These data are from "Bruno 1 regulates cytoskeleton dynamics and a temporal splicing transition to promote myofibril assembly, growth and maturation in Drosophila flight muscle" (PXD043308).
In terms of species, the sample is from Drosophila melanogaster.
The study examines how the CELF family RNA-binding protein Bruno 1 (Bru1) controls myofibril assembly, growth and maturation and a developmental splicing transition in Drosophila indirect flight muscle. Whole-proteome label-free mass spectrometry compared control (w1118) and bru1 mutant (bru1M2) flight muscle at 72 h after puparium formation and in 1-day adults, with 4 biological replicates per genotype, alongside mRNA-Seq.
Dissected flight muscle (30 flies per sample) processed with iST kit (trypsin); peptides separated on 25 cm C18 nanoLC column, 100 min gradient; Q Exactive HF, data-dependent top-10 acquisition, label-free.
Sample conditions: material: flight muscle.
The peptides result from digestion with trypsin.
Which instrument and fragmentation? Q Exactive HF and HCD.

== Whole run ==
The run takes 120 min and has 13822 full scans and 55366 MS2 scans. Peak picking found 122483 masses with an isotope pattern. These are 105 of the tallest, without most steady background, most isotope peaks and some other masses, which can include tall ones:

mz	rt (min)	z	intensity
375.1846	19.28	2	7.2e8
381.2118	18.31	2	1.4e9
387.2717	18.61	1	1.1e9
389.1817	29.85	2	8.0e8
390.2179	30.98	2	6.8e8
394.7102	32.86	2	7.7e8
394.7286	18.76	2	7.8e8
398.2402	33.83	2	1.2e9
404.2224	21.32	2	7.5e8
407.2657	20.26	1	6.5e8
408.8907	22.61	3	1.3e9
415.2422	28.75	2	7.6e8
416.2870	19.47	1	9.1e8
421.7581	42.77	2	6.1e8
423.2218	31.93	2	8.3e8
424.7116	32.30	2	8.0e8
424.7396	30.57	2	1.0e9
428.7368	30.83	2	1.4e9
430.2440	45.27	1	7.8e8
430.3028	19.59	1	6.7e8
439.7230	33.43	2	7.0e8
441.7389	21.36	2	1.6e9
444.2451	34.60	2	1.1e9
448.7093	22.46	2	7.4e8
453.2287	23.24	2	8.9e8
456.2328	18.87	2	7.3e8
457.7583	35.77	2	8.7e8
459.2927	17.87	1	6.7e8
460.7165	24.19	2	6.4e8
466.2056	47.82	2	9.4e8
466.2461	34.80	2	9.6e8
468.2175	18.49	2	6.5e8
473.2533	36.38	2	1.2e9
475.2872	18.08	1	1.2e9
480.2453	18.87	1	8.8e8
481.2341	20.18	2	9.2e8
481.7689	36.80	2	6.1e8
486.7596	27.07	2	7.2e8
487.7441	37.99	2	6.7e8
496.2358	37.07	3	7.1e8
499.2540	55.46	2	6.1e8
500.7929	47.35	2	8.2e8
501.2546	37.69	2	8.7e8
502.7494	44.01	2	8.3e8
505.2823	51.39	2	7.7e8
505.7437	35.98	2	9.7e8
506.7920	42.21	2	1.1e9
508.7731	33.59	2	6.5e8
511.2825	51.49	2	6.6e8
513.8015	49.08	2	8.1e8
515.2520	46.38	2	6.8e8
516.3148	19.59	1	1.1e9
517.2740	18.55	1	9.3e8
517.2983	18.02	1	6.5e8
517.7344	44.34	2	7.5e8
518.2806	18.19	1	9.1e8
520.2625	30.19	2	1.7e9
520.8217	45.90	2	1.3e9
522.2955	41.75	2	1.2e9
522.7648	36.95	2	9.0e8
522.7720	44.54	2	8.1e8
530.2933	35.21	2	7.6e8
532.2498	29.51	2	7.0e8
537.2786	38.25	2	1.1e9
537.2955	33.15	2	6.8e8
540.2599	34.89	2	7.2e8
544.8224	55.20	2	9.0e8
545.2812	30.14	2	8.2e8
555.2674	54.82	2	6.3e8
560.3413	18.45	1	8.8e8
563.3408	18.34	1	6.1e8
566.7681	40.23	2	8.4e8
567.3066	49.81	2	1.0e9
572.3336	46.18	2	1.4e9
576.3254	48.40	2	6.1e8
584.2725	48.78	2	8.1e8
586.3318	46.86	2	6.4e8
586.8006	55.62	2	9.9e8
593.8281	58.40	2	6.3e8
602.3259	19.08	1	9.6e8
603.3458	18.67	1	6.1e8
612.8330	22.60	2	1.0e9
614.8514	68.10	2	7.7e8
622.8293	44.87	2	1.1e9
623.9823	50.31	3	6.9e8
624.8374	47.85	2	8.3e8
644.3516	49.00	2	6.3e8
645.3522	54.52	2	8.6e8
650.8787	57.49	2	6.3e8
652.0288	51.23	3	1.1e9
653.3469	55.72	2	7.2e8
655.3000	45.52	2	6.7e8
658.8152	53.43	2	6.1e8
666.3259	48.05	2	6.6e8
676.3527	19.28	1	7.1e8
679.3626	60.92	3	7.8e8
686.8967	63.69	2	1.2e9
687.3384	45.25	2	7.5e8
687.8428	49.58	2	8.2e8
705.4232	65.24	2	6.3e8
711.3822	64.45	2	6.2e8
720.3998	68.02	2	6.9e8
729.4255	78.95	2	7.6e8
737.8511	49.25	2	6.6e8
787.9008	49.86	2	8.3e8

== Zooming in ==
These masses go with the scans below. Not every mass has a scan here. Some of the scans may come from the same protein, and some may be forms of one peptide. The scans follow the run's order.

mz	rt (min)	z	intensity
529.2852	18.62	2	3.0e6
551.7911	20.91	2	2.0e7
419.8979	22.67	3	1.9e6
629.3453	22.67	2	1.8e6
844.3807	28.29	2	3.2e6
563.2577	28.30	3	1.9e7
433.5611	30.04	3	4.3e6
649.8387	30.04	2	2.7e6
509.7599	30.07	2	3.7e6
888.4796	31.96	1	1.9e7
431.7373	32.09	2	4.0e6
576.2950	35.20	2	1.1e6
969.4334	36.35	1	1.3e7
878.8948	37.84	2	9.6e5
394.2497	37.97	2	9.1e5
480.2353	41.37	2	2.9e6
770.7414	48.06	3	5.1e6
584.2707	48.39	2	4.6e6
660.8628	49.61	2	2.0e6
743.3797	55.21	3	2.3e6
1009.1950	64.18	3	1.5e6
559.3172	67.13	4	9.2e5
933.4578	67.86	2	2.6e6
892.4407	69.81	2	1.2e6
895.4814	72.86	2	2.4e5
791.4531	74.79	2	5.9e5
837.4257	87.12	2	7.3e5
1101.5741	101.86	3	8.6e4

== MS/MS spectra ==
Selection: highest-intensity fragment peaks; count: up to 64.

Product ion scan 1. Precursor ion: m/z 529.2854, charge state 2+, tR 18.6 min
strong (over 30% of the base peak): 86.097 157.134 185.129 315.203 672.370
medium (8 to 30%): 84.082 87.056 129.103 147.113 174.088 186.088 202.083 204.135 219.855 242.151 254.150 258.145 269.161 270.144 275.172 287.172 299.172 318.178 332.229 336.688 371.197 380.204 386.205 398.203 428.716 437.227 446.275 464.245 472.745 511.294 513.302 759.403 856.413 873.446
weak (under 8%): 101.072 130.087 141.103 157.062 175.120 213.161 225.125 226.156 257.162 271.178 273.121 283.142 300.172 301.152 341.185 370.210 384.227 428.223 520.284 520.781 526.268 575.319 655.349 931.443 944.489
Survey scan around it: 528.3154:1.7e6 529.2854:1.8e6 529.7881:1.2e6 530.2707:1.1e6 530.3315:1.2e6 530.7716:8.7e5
Labelled peaks:
- 147.113: y(1) +K
- 332.229: y(2) +K[Carbamidomethyl]
- 446.275: y(3) +N
- 575.319: y(4) +E
- 672.370: y(5) +P
- 336.688: y(5)^2
- 759.403: y(6) +S
- 380.204: y(6)^2
- 873.446: y(7) +N
- 437.227: y(7)^2
- 944.489: y(8) +A
- 472.745: y(8)^2
- 185.129: b(2) +LA
- 299.172: b(3) +N
- 386.205: b(4) +S
- 129.103: y(1)-18
- 130.087: y(1)-17
- 315.203: y(2)-17
- 655.349: y(5)-17
- 371.197: y(6)-18^2
- 856.413: y(7)-17
- 428.223: y(7)-18^2
- 428.716: y(7)-17^2
- 157.134: a(2)
- 271.178: a(3)
- 520.284: precursor-18^2
- 174.088: internal NS-28
- 186.088: internal AN
- 202.083: internal NS
- 273.121: internal ANS
- 84.082: immonium K-17
- 86.097: immonium L/I
- 87.056: immonium N
- 520.781: precursor-18^2 isotope
Likeliest peptide: LANSPENK[Carbamidomethyl]K (0.75)
From: Reduction of Rh1, isoform A (roh, Q0E8X7), if the peptide is right

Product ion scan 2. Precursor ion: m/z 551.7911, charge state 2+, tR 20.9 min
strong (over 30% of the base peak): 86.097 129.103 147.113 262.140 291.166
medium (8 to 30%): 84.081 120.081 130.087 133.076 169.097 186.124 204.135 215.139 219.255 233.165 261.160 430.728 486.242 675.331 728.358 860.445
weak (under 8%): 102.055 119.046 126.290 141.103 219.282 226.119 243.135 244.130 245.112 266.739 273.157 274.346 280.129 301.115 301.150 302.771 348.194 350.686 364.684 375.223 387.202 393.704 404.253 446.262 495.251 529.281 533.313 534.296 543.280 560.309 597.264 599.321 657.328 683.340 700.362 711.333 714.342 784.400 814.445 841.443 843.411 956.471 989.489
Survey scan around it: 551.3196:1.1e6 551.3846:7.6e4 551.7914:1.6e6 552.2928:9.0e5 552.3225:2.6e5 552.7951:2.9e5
Labelled peaks:
- 147.113: y(1) +K
- 262.140: y(2) +D
- 375.223: y(3) +L
- 446.262: y(4) +A
- 860.445: y(7) +ERE
- 430.728: y(7)^2
- 989.489: y(8) +E
- 495.251: y(8)^2
- 243.135: b(2) +LE
- 657.328: b(5) +ERE
- 728.358: b(6) +A
- 364.684: b(6)^2
- 841.443: b(7) +L
- 956.471: b(8) +D
- 129.103: y(1)-18
- 130.087: y(1)-17
- 244.130: y(2)-18
- 245.112: y(2)-17
- 843.411: y(7)-17
- 486.242: y(8)-18^2
- 711.333: b(6)-17
- 215.139: a(2)
- 700.362: a(6)
- 543.280: precursor-17^2
- 84.081: immonium K-17
- 86.097: immonium L/I
- 102.055: immonium E
Likeliest peptide: LEEREALDK (0.75)

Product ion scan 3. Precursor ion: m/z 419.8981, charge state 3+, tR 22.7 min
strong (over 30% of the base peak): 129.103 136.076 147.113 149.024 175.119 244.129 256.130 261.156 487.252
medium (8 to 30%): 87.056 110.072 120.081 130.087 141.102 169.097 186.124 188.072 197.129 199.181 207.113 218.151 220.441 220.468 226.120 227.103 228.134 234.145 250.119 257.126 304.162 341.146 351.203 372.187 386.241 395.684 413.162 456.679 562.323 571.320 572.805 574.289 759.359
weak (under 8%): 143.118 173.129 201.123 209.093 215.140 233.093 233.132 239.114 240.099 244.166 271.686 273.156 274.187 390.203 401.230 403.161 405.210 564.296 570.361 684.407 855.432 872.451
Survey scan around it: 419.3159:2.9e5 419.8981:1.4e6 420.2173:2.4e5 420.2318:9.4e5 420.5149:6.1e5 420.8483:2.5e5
Labelled peaks:
- 147.113: y(1) +K
- 261.156: y(2) +N
- 390.203: y(3) +E
- 487.252: y(4) +P
- 244.129: y(4)^2
- 574.289: y(5) +S
- 759.359: y(7) +AN
- 872.451: y(8) +L
- 572.805: y(10)^2 +SK[Carbamidomethyl]
- 201.123: b(2) +IS
- 386.241: b(3) +K[Carbamidomethyl]
- 570.361: b(5) +LA
- 684.407: b(6) +N
- 129.103: y(1)-18
- 130.087: y(1)-17
- 372.187: y(3)-18
- 855.432: y(8)-17
- 564.296: y(10)-17^2
- 173.129: a(2)
- 341.146: internal PEN
- 87.056: immonium N
Likeliest peptide: ISK[Carbamidomethyl]LANSPENK (0.90)
From: Reduction of Rh1, isoform A (roh, Q0E8X7)

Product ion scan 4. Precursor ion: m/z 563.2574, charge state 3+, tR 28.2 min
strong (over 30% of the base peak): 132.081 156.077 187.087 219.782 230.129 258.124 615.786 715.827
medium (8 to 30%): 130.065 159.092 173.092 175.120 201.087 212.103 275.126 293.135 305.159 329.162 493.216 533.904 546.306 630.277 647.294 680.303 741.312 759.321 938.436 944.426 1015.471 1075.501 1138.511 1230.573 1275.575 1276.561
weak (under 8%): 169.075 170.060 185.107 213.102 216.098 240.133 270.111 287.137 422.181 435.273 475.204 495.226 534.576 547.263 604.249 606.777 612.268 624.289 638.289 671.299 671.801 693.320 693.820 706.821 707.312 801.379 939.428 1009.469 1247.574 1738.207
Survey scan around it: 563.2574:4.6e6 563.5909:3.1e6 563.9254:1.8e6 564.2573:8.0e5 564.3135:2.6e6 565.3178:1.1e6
Labelled peaks:
- 156.077: y(1) +H
- 293.135: y(2) +H
- 422.181: y(3) +E
- 493.216: y(4) +A
- 630.277: y(5) +H
- 759.321: y(6) +E
- 944.426: y(7) +K[Carbamidomethyl]
- 1015.471: y(8) +A
- 1230.573: y(10) +SQ
- 615.786: y(10)^2
- 680.303: y(11)^2 +E
- 715.827: y(12)^2 +A
- 258.124: b(2) +AW
- 329.162: b(3) +A
- 275.126: y(2)-18
- 475.204: y(4)-18
- 612.268: y(5)-18
- 741.312: y(6)-18
- 606.777: y(10)-18^2
- 671.299: y(11)-18^2
- 671.801: y(11)-17^2
- 706.821: y(12)-18^2
- 707.312: y(12)-17^2
- 230.129: a(2)
- 173.092: internal AE-28
- 201.087: internal AE
- 216.098: internal SQ
- 287.137: internal SQA
- 159.092: immonium W
Likeliest peptide: AWAESQAK[Carbamidomethyl]EHAEHH (0.90)
From: Reduction of Rh1, isoform A (roh, Q0E8X7)

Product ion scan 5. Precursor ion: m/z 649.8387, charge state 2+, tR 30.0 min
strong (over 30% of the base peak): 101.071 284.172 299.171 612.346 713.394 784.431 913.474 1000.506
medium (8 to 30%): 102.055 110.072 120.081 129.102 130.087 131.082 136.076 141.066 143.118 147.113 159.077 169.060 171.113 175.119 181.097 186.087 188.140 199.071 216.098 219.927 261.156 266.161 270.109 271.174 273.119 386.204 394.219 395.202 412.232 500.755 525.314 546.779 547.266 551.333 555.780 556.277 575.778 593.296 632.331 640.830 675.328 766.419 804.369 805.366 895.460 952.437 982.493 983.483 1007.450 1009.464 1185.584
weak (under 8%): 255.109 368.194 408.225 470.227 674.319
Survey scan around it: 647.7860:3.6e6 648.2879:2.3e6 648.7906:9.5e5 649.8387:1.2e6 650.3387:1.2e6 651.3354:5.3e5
Labelled peaks:
- 147.113: y(1) +K
- 284.172: y(2) +H
- 412.232: y(3) +Q
- 525.314: y(4) +L
- 612.346: y(5) +S
- 713.394: y(6) +T
- 784.431: y(7) +A
- 913.474: y(8) +E
- 1000.506: y(9) +S
- 500.755: y(9)^2
- 1185.584: y(11) +GQ
- 593.296: y(11)^2
- 171.113: b(2) +LG
- 299.171: b(3) +Q
- 386.204: b(4) +S
- 129.102: y(1)-18
- 130.087: y(1)-17
- 266.161: y(2)-18
- 394.219: y(3)-18
- 395.202: y(3)-17
- 766.419: y(7)-18
- 895.460: y(8)-18
- 982.493: y(9)-18
- 983.483: y(9)-17
- 555.780: y(10)-18^2
- 556.277: y(10)-17^2
- 368.194: b(4)-18
- 143.118: a(2)
- 271.174: a(3)
- 640.830: precursor-18^2
- 186.087: internal GQ
- 216.098: internal QS
- 255.109: internal GQS-18
- 273.119: internal GQS
- 101.071: immonium Q
- 102.055: immonium E
- 110.072: immonium H
Likeliest peptide: LGQSEATSLQHK (0.99)
From: transketolase (Tkt, Q9VHN7)

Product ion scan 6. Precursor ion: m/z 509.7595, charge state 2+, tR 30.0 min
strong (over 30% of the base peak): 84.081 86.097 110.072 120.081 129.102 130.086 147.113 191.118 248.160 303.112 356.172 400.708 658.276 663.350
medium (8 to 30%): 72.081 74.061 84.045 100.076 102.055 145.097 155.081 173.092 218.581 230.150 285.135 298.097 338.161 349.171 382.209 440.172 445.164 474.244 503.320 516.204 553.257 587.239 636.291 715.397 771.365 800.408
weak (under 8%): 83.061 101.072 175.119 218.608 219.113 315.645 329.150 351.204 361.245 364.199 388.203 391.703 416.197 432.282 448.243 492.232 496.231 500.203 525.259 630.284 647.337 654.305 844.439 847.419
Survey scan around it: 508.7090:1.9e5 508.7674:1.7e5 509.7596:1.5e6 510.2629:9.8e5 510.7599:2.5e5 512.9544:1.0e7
Labelled peaks:
- 147.113: y(1) +K
- 248.160: y(2) +T
- 361.245: y(3) +I
- 432.282: y(4) +A
- 503.320: y(5) +A
- 663.350: y(6) +C[Carbamidomethyl]
- 800.408: y(7) +H
- 400.708: y(7)^2
- 474.244: y(8)^2 +F
- 219.113: b(2) +AF
- 356.172: b(3) +H
- 516.204: b(4) +C[Carbamidomethyl]
- 587.239: b(5) +A
- 658.276: b(6) +A
- 771.365: b(7) +I
- 129.102: y(1)-18
- 130.086: y(1)-17
- 230.150: y(2)-18
- 391.703: y(7)-18^2
- 338.161: b(3)-18
- 191.118: a(2)
- 630.284: a(6)
- 285.135: internal FH
- 298.097: internal HC[Carbamidomethyl]
- 303.112: internal C[Carbamidomethyl]AA
- 416.197: internal C[Carbamidomethyl]AAI
- 440.172: internal HC[Carbamidomethyl]AA
- 445.164: internal FHC[Carbamidomethyl]
- 74.061: immonium T
- 84.081: immonium K-17
- 86.097: immonium L/I
- 110.072: immonium H
- 120.081: immonium F
Likeliest peptide: AFHC[Carbamidomethyl]AAITK (0.99)
From: transketolase (Tkt, Q9VHN7)
Probably co-isolated: ATEGPIVSDK, charge 2, m/z 508.77; its peaks: b(2) 173.092, y(3) 349.171, y(4) 448.243, y(7) 715.397, y(8) 844.439

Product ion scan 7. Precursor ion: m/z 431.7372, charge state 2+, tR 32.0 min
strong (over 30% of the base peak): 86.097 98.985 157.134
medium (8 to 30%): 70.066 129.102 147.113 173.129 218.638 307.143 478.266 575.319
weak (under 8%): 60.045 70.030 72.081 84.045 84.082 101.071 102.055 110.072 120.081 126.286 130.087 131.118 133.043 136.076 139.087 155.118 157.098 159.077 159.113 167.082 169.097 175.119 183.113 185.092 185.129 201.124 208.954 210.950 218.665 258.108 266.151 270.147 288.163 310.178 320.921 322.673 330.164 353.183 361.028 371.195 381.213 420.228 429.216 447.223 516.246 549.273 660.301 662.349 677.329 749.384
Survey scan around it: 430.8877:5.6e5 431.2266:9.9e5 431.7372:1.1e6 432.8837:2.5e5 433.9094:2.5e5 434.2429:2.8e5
Labelled peaks:
- 147.113: y(1) +K
- 310.178: y(2) +Y
- 381.213: y(3) +A
- 478.266: y(4) +P
- 575.319: y(5) +P
- 288.163: y(5)^2
- 662.349: y(6) +S
- 749.384: y(7) +S
- 201.124: b(2) +LS
- 129.102: y(1)-18
- 130.087: y(1)-17
- 322.673: y(6)-18^2
- 183.113: b(2)-18
- 270.147: b(3)-18
- 173.129: a(2)
- 157.098: internal SP-28
- 167.082: internal SP-18
- 169.097: internal PA
- 185.092: internal SP
- 266.151: internal PPA
- 353.183: internal SPPA
- 429.216: internal PPAY
- 60.045: immonium S
- 70.066: immonium P
- 84.082: immonium K-17
- 86.097: immonium L/I
- 136.076: immonium Y
Likeliest peptide: LSSPPAYK (0.99)
From: transketolase (Tkt, Q9VHN7)

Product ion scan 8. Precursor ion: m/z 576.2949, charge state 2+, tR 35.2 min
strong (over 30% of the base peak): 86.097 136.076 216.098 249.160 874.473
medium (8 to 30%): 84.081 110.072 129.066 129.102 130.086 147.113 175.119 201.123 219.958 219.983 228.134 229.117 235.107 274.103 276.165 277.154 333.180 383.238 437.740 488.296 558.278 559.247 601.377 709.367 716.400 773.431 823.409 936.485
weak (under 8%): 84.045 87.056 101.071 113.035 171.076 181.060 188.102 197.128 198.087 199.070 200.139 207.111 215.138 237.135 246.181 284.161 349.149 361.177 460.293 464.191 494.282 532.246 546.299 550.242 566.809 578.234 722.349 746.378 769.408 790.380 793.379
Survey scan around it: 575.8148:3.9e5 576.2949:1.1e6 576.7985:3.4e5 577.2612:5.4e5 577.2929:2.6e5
Labelled peaks:
- 147.113: y(1) +K
- 246.181: y(2) +V
- 383.238: y(3) +H
- 546.299: y(4) +Y
- 709.367: y(5) +Y
- 823.409: y(6) +N
- 936.485: y(7) +I
- 216.098: b(2) +TN
- 129.102: y(1)-18
- 130.086: y(1)-17
- 198.087: b(2)-18
- 199.070: b(2)-17
- 188.102: a(2)
- 464.191: internal YYH
- 578.234: internal NYYH
- 84.081: immonium K-17
- 86.097: immonium L/I
- 87.056: immonium N
- 110.072: immonium H
- 136.076: immonium Y
Likeliest peptide: TNINYYHVK (0.99)
From: CDK5RAP3 protein homolog (CG30291, Q95SK3)

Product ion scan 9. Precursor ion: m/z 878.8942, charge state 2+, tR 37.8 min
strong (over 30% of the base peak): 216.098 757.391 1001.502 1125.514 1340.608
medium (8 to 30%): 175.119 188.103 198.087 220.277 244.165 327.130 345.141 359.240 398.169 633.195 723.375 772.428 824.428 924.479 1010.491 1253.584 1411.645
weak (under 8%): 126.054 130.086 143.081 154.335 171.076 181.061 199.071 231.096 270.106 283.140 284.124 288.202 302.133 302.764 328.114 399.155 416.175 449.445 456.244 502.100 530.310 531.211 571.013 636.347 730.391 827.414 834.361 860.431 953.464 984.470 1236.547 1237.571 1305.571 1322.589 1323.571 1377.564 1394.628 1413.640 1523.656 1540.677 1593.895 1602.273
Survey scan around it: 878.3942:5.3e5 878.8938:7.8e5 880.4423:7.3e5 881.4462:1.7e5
Labelled peaks:
- 175.119: y(1) +R
- 288.202: y(2) +I
- 359.240: y(3) +A
- 636.347: y(5) +NY
- 723.375: y(6) +S
- 824.428: y(7) +T
- 953.464: y(8) +E
- 1010.491: y(9) +G
- 1125.514: y(10) +D
- 1253.584: y(11) +Q
- 1340.608: y(12) +S
- 1411.645: y(13) +A
- 1540.677: y(14) +E
- 216.098: b(2) +NT
- 345.141: b(3) +E
- 416.175: b(4) +A
- 1236.547: y(11)-17
- 1322.589: y(12)-18
- 1323.571: y(12)-17
- 1394.628: y(13)-17
- 1523.656: y(14)-17
- 198.087: b(2)-18
- 199.071: b(2)-17
- 327.130: b(3)-18
- 328.114: b(3)-17
- 398.169: b(4)-18
- 399.155: b(4)-17
- 188.103: a(2)
- 231.096: internal TE
- 284.124: internal TEA-18
- 302.133: internal TEA
Likeliest peptide: NTEASQDGETSNYAIR picked at isotope +1 (0.99)
From: ATP-dependent RNA helicase SUV3 homolog, mitochondrial (Suv3, Q9VN03)

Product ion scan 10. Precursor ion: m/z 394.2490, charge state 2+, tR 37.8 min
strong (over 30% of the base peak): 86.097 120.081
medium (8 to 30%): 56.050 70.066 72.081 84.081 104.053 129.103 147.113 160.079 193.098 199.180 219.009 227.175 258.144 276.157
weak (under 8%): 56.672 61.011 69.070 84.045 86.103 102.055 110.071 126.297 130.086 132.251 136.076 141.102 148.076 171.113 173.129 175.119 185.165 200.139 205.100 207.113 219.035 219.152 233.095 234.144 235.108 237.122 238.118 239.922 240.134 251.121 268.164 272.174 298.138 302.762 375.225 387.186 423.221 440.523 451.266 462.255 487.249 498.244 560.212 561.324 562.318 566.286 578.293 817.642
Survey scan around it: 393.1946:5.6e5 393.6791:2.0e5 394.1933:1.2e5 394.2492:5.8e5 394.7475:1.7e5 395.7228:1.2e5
Labelled peaks:
- 147.113: y(1) +K
- 276.157: y(2) +E
- 375.225: y(3) +V
- 462.255: y(4) +S
- 561.324: y(5) +V
- 227.175: b(2) +IL
- 129.103: y(1)-18
- 130.086: y(1)-17
- 258.144: y(2)-18
- 199.180: a(2)
- 72.081: immonium V
- 84.045: immonium E-18
- 84.081: immonium K-17
- 86.097: immonium L/I
- 102.055: immonium E
Likeliest peptide: ILVSVEK (0.99)
From: CDK5RAP3 protein homolog (CG30291, Q95SK3)

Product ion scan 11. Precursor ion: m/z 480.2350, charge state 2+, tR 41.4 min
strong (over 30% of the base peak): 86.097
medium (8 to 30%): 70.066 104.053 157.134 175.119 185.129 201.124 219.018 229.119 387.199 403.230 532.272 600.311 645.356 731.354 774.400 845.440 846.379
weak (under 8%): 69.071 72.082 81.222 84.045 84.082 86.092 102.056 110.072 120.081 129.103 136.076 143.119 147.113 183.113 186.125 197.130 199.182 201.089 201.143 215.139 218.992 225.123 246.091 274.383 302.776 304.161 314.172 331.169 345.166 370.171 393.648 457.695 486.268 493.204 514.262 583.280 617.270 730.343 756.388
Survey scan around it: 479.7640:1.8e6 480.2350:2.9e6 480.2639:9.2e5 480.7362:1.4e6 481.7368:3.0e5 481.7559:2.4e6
Labelled peaks:
- 175.119: y(1) +R
- 387.199: y(3) +PD
- 486.268: y(4) +V
- 600.311: y(5) +N
- 731.354: y(6) +M
- 846.379: y(7) +D
- 229.119: b(2) +ID
- 370.171: y(3)-17
- 583.280: y(5)-17
- 201.124: a(2)
- 197.130: internal VP
- 246.091: internal MN
- 70.066: immonium P
- 72.082: immonium V
- 86.097: immonium L/I
- 104.053: immonium M
Likeliest peptide: IDMNVPDR (0.99)
From: Transport and Golgi organization protein 11 (Tango11, Q961C9)
Probably co-isolated: LAELEVER, charge 2, m/z 479.76; its peaks: b(2) 185.129, y(2) 304.161, b(3) 314.172, y(3) 403.230, y(4) 532.272, y(5) 645.356, y(6) 774.400, y(7) 845.440

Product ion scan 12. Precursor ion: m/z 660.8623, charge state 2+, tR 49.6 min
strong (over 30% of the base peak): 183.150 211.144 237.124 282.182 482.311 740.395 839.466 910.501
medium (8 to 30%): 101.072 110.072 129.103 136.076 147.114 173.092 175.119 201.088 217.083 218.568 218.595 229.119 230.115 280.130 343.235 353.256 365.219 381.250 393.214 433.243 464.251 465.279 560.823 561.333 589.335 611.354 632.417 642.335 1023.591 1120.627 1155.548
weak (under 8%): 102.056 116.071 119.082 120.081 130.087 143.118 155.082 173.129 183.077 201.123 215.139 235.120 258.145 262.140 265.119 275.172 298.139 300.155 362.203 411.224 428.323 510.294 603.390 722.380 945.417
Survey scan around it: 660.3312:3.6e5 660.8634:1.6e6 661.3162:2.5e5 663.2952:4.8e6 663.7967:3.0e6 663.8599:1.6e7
Labelled peaks:
- 175.119: y(1) +R
- 482.311: y(4) +PPI
- 611.354: y(5) +E
- 740.395: y(6) +E
- 839.466: y(7) +V
- 910.501: y(8) +A
- 1023.591: y(9) +L
- 1120.627: y(10) +P
- 560.823: y(10)^2
- 201.088: b(2) +EA
- 298.139: b(3) +P
- 411.224: b(4) +L
- 465.279: y(4)-17
- 722.380: y(6)-18
- 183.077: b(2)-18
- 280.130: b(3)-18
- 393.214: b(4)-18
- 464.251: b(5)-18
- 102.056: a(1)
- 173.092: a(2)
- 183.150: internal PL-28
- 201.123: internal VE-28
- 211.144: internal PL
- 229.119: internal VE
- 282.182: internal APL
- 300.155: internal AVE
- 381.250: internal PLAV
- 510.294: internal PLAVE
Likeliest peptide: EAPLAVEEPPIR (0.99)
From: CDK5RAP3 protein homolog (CG30291, Q95SK3)

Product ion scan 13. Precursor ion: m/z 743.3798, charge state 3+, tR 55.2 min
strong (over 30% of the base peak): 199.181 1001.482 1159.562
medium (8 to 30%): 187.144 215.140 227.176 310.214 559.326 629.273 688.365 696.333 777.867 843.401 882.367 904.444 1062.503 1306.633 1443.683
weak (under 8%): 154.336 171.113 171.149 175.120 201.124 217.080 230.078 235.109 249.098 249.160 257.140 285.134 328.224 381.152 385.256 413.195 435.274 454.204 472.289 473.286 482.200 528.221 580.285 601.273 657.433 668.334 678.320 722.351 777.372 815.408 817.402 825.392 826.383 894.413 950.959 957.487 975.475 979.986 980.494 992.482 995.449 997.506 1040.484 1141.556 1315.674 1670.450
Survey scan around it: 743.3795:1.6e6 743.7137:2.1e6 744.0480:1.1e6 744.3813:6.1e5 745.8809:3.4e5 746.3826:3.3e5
Labelled peaks:
- 175.120: y(1) +R
- 385.256: y(3) +PI
- 472.289: y(4) +S
- 559.326: y(5) +S
- 688.365: y(6) +E
- 817.402: y(7) +E
- 904.444: y(8) +S
- 975.475: y(9) +A
- 1062.503: y(10) +S
- 1159.562: y(11) +P
- 580.285: y(11)^2
- 1306.633: y(12) +F
- 1443.683: y(13) +H
- 722.351: y(13)^2
- 894.413: y(16)^2 +TDQ
- 950.959: y(17)^2 +L
- 1001.482: y(18)^2 +T
- 227.176: b(2) +II
- 328.224: b(3) +T
- 1141.556: y(11)-18
- 777.372: y(14)-18^2
- 777.867: y(14)-17^2
- 992.482: y(18)-18^2
- 310.214: b(3)-18
- 199.181: a(2)
- 187.144: internal IT-28
- 215.140: internal IT
- 217.080: internal TD
- 257.140: internal HF-28
- 285.134: internal HF
- 381.152: internal DQH
- 413.195: internal QHF
- 482.200: internal TDQH
- 528.221: internal DQHF
Likeliest peptide: IITLTDQHFPSASEESSPIR (0.99)
From: Transport and Golgi organization protein 11 (Tango11, Q961C9)

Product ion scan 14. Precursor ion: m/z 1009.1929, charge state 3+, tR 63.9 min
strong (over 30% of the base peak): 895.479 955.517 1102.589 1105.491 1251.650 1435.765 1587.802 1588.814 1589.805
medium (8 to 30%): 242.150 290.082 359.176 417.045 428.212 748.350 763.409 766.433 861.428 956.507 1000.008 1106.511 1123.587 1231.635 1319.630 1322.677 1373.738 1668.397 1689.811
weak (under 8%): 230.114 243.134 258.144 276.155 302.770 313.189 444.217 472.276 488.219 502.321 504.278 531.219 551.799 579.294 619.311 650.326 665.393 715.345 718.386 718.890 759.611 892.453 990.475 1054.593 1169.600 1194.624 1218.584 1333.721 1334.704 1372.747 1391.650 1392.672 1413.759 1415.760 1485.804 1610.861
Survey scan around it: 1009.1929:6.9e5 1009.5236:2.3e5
Labelled peaks: none made
Likeliest peptide: not identified

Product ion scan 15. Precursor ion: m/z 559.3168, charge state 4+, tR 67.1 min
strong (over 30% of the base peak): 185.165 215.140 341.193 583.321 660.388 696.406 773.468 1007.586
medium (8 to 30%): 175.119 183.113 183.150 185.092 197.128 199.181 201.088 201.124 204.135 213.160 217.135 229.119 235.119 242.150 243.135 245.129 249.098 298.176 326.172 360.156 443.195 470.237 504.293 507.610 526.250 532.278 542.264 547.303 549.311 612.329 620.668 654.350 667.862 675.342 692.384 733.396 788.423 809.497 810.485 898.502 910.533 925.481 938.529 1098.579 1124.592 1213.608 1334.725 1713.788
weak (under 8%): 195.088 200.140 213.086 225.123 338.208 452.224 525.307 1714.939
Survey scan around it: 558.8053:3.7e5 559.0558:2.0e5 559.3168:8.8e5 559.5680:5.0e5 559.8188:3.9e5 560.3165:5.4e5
Labelled peaks:
- 204.135: y(2) +GK
- 341.193: y(3) +H
- 470.237: y(4) +E
- 583.321: y(5) +I
- 696.406: y(6) +I
- 809.497: y(7) +L
- 938.529: y(8) +E
- 1124.592: y(10) +DA
- 1334.725: y(12) +PL
- 667.862: y(12)^2
- 213.160: b(2) +VI
- 452.224: y(4)-18
- 185.165: a(2)
- 326.172: internal IDP
- 360.156: internal DPF
- 526.250: internal PLDAE
Likeliest peptide: VIDPFTVKPLDAELIIEHGK (0.99)
From: transketolase (Tkt, Q9VHN7)

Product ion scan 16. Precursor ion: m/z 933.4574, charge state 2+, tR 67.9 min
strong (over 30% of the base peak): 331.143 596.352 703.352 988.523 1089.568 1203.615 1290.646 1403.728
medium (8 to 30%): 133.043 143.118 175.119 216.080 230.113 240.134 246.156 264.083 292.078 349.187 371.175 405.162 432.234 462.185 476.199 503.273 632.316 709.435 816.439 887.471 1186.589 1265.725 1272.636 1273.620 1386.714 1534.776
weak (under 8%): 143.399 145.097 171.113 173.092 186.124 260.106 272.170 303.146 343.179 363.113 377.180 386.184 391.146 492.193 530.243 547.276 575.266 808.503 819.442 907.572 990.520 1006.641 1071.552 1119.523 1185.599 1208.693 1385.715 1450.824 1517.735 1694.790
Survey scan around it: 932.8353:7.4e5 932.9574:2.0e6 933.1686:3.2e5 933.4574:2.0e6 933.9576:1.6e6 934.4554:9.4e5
Labelled peaks: none made
Likeliest peptide: no reliable match

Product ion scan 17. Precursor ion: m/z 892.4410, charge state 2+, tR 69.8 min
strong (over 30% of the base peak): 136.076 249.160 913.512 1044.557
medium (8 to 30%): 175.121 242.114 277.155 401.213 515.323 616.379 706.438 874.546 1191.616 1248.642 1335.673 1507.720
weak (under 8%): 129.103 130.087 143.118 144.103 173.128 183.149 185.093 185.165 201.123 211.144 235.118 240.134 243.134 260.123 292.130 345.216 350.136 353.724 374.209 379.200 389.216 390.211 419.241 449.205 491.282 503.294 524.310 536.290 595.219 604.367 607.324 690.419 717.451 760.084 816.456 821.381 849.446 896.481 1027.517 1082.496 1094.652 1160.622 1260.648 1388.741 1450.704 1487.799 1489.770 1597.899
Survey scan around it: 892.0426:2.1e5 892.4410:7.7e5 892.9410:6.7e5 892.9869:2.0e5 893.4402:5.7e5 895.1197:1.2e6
Labelled peaks:
- 175.121: y(1) +R
- 390.211: y(3) +TN
- 503.294: y(4) +L
- 616.379: y(5) +L
- 816.456: y(7) +AE
- 913.512: y(8) +P
- 1044.557: y(9) +M
- 1191.616: y(10) +F
- 1248.642: y(11) +G
- 1335.673: y(12) +S
- 1450.704: y(13) +D
- 1507.720: y(14) +G
- 277.155: b(2) +YL
- 449.205: b(4) +GD
- 896.481: y(8)-17
- 1027.517: y(9)-17
- 249.160: a(2)
- 243.134: internal EL
- 292.130: internal SGF
- 524.310: internal PAELL
- 136.076: immonium Y
Likeliest peptide: YLGDSGFMPAELLTNR (0.99)
From: Serine/threonine-protein phosphatase Pgam5, mitochondrial (Pgam5, O46084)

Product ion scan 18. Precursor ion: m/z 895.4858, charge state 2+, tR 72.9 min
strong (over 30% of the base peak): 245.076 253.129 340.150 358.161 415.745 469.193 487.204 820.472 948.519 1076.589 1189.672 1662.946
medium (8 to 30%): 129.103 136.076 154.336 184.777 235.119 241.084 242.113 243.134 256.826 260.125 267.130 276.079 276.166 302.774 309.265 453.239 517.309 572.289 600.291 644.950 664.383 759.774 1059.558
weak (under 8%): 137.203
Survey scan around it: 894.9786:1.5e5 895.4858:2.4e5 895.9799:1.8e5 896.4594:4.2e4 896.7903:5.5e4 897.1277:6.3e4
Labelled peaks:
- 276.166: y(2) +TR
- 517.309: y(4) +QI
- 664.383: y(5) +F
- 820.472: y(7) +GV
- 948.519: y(8) +Q
- 1076.589: y(9) +Q
- 1189.672: y(10) +I
- 243.134: b(2) +EL
- 358.161: b(3) +D
- 487.204: b(4) +E
- 600.291: b(5) +I
- 1059.558: y(9)-17
- 340.150: b(3)-18
- 469.193: b(4)-18
- 572.289: a(5)
- 245.076: internal DE
Likeliest peptide: ELDEIIQQGVFQITR picked at isotope +1 (0.99)
From: ATP-dependent RNA helicase SUV3 homolog, mitochondrial (Suv3, Q9VN03)

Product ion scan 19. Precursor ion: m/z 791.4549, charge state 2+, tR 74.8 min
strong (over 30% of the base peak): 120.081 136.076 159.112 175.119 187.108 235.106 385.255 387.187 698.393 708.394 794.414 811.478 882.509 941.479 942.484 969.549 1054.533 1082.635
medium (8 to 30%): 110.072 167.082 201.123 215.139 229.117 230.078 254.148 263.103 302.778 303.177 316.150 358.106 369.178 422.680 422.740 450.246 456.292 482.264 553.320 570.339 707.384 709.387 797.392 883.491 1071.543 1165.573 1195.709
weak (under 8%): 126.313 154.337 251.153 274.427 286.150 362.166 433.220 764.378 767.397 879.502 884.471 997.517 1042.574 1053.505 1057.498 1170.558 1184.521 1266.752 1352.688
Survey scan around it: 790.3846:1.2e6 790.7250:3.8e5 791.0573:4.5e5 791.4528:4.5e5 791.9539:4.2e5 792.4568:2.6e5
Labelled peaks:
- 175.119: y(1) +R
- 385.255: y(3) +PL
- 456.292: y(4) +A
- 570.339: y(5) +N
- 698.393: y(6) +Q
- 811.478: y(7) +L
- 882.509: y(8) +A
- 969.549: y(9) +S
- 1082.635: y(10) +L
- 1195.709: y(11) +L
- 1266.752: y(12) +A
- 187.108: b(2) +SV
- 316.150: b(3) +E
- 387.187: b(4) +A
- 369.178: b(4)-18
- 482.264: b(5)-18
- 159.112: a(2)
- 201.123: internal LS
- 229.117: internal VE
Likeliest peptide: SVEALLSALQNAPLR (0.99)
From: Actin-related protein 2/3 complex subunit 5 (Arpc5, Q9VQD8)

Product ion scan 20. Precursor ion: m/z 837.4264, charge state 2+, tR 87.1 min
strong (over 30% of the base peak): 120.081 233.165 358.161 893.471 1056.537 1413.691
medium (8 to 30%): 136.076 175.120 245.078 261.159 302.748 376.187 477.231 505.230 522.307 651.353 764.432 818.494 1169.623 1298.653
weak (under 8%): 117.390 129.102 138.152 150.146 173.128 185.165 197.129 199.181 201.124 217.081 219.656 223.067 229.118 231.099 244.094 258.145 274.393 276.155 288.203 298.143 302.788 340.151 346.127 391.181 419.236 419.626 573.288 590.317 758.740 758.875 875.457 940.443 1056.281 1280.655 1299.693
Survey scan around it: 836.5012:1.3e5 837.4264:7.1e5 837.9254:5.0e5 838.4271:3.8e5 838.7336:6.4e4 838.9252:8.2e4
Labelled peaks:
- 175.120: y(1) +R
- 288.203: y(2) +L
- 522.307: y(4) +SF
- 651.353: y(5) +E
- 764.432: y(6) +L
- 893.471: y(7) +E
- 1056.537: y(8) +Y
- 1169.623: y(9) +I
- 1298.653: y(10) +E
- 1413.691: y(11) +D
- 261.159: b(2) +FL
- 376.187: b(3) +D
- 505.230: b(4) +E
- 875.457: y(7)-18
- 1280.655: y(10)-18
- 233.165: a(2)
- 201.124: internal LD-28
- 217.081: internal ES
- 229.118: internal LD
- 245.078: internal DE
- 340.151: internal LDE-18
- 358.161: internal LDE
- 120.081: immonium F
- 136.076: immonium Y
Likeliest peptide: FLDEIYELESFLR (0.99)
From: CDK5RAP3 protein homolog (CG30291, Q95SK3)

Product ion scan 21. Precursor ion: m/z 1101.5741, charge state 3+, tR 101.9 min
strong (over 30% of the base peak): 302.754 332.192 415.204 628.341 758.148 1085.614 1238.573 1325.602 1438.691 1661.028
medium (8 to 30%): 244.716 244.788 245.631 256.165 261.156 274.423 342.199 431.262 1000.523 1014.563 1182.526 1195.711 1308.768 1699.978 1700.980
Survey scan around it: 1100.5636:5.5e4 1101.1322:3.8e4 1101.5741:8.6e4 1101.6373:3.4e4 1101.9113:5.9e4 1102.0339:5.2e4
Labelled peaks:
- 261.156: y(2) +NK
- 332.192: y(3) +A
- 431.262: y(4) +V
- 1014.563: y(9)
- 1085.614: y(10) +A
- 1000.523: y(19)^2
- 1308.768: y(12)-18
Likeliest peptide: LSEQYQQEIIAISN[Deamidated]GTAEQLAELVELVANK (0.50)
From: Death resistor Adh domain containing target, isoform C (Drat, Q961L4), if the peptide is right

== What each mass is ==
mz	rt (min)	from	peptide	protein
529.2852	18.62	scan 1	LANSPENK[Carbamidomethyl]K (uncertain)	roh, if the peptide is right
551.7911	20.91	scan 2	LEEREALDK (uncertain)	-
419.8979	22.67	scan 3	ISK[Carbamidomethyl]LANSPENK	roh
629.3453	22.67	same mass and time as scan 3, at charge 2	ISK[Carbamidomethyl]LANSPENK	roh
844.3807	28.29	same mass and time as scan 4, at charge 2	AWAESQAK[Carbamidomethyl]EHAEHH	roh
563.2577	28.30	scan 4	AWAESQAK[Carbamidomethyl]EHAEHH	roh
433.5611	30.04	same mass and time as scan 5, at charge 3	LGQSEATSLQHK	Tkt
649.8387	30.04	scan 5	LGQSEATSLQHK	Tkt
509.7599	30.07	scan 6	AFHC[Carbamidomethyl]AAITK	Tkt
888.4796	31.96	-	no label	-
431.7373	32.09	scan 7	LSSPPAYK	Tkt
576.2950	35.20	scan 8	TNINYYHVK	CG30291
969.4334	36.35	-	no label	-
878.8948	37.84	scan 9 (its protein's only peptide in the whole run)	NTEASQDGETSNYAIR picked at isotope +1	Suv3 (rests on one peptide)
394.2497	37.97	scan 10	ILVSVEK	CG30291
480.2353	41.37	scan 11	IDMNVPDR	Tango11
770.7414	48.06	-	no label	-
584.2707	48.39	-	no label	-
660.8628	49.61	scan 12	EAPLAVEEPPIR	CG30291
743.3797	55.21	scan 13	IITLTDQHFPSASEESSPIR	Tango11
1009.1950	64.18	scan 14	no label	-
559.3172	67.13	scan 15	VIDPFTVKPLDAELIIEHGK	Tkt
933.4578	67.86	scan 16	no label	-
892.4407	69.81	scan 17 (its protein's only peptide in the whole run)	YLGDSGFMPAELLTNR	Pgam5 (rests on one peptide)
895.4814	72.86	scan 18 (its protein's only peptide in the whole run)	ELDEIIQQGVFQITR picked at isotope +1	Suv3 (rests on one peptide)
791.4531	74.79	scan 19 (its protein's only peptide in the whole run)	SVEALLSALQNAPLR	Arpc5 (rests on one peptide)
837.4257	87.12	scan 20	FLDEIYELESFLR	CG30291
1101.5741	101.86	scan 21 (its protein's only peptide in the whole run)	LSEQYQQEIIAISN[Deamidated]GTAEQLAELVELVANK (only a guess)	Drat, if the peptide is right (rests on one peptide)

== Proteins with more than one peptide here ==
- Scans 3 and 4: 2 peptides of Reduction of Rh1, isoform A (roh, Q0E8X7). These scans cover residues 57-67 and 69-82 of its 82 residues. Scan 1 may belong here too.
- Scans 5, 6, 7 and 15: 4 peptides of transketolase (Tkt, Q9VHN7). These scans cover residues 186-197, 226-234, 307-314 and 535-554 of its 626 residues.
- Scans 8, 10, 12 and 20: 4 peptides of CDK5RAP3 protein homolog (CG30291, Q95SK3). These scans cover residues 60-68, 237-248, 358-370 and 404-410 of its 509 residues.
- Scans 9 and 18: 2 peptides of ATP-dependent RNA helicase SUV3 homolog, mitochondrial (Suv3, Q9VN03). These scans cover residues 649-663 and 667-682 of its 763 residues.
- Scans 11 and 13: 2 peptides of Transport and Golgi organization protein 11 (Tango11, Q961C9). These scans cover residues 67-74 and 117-136 of its 277 residues.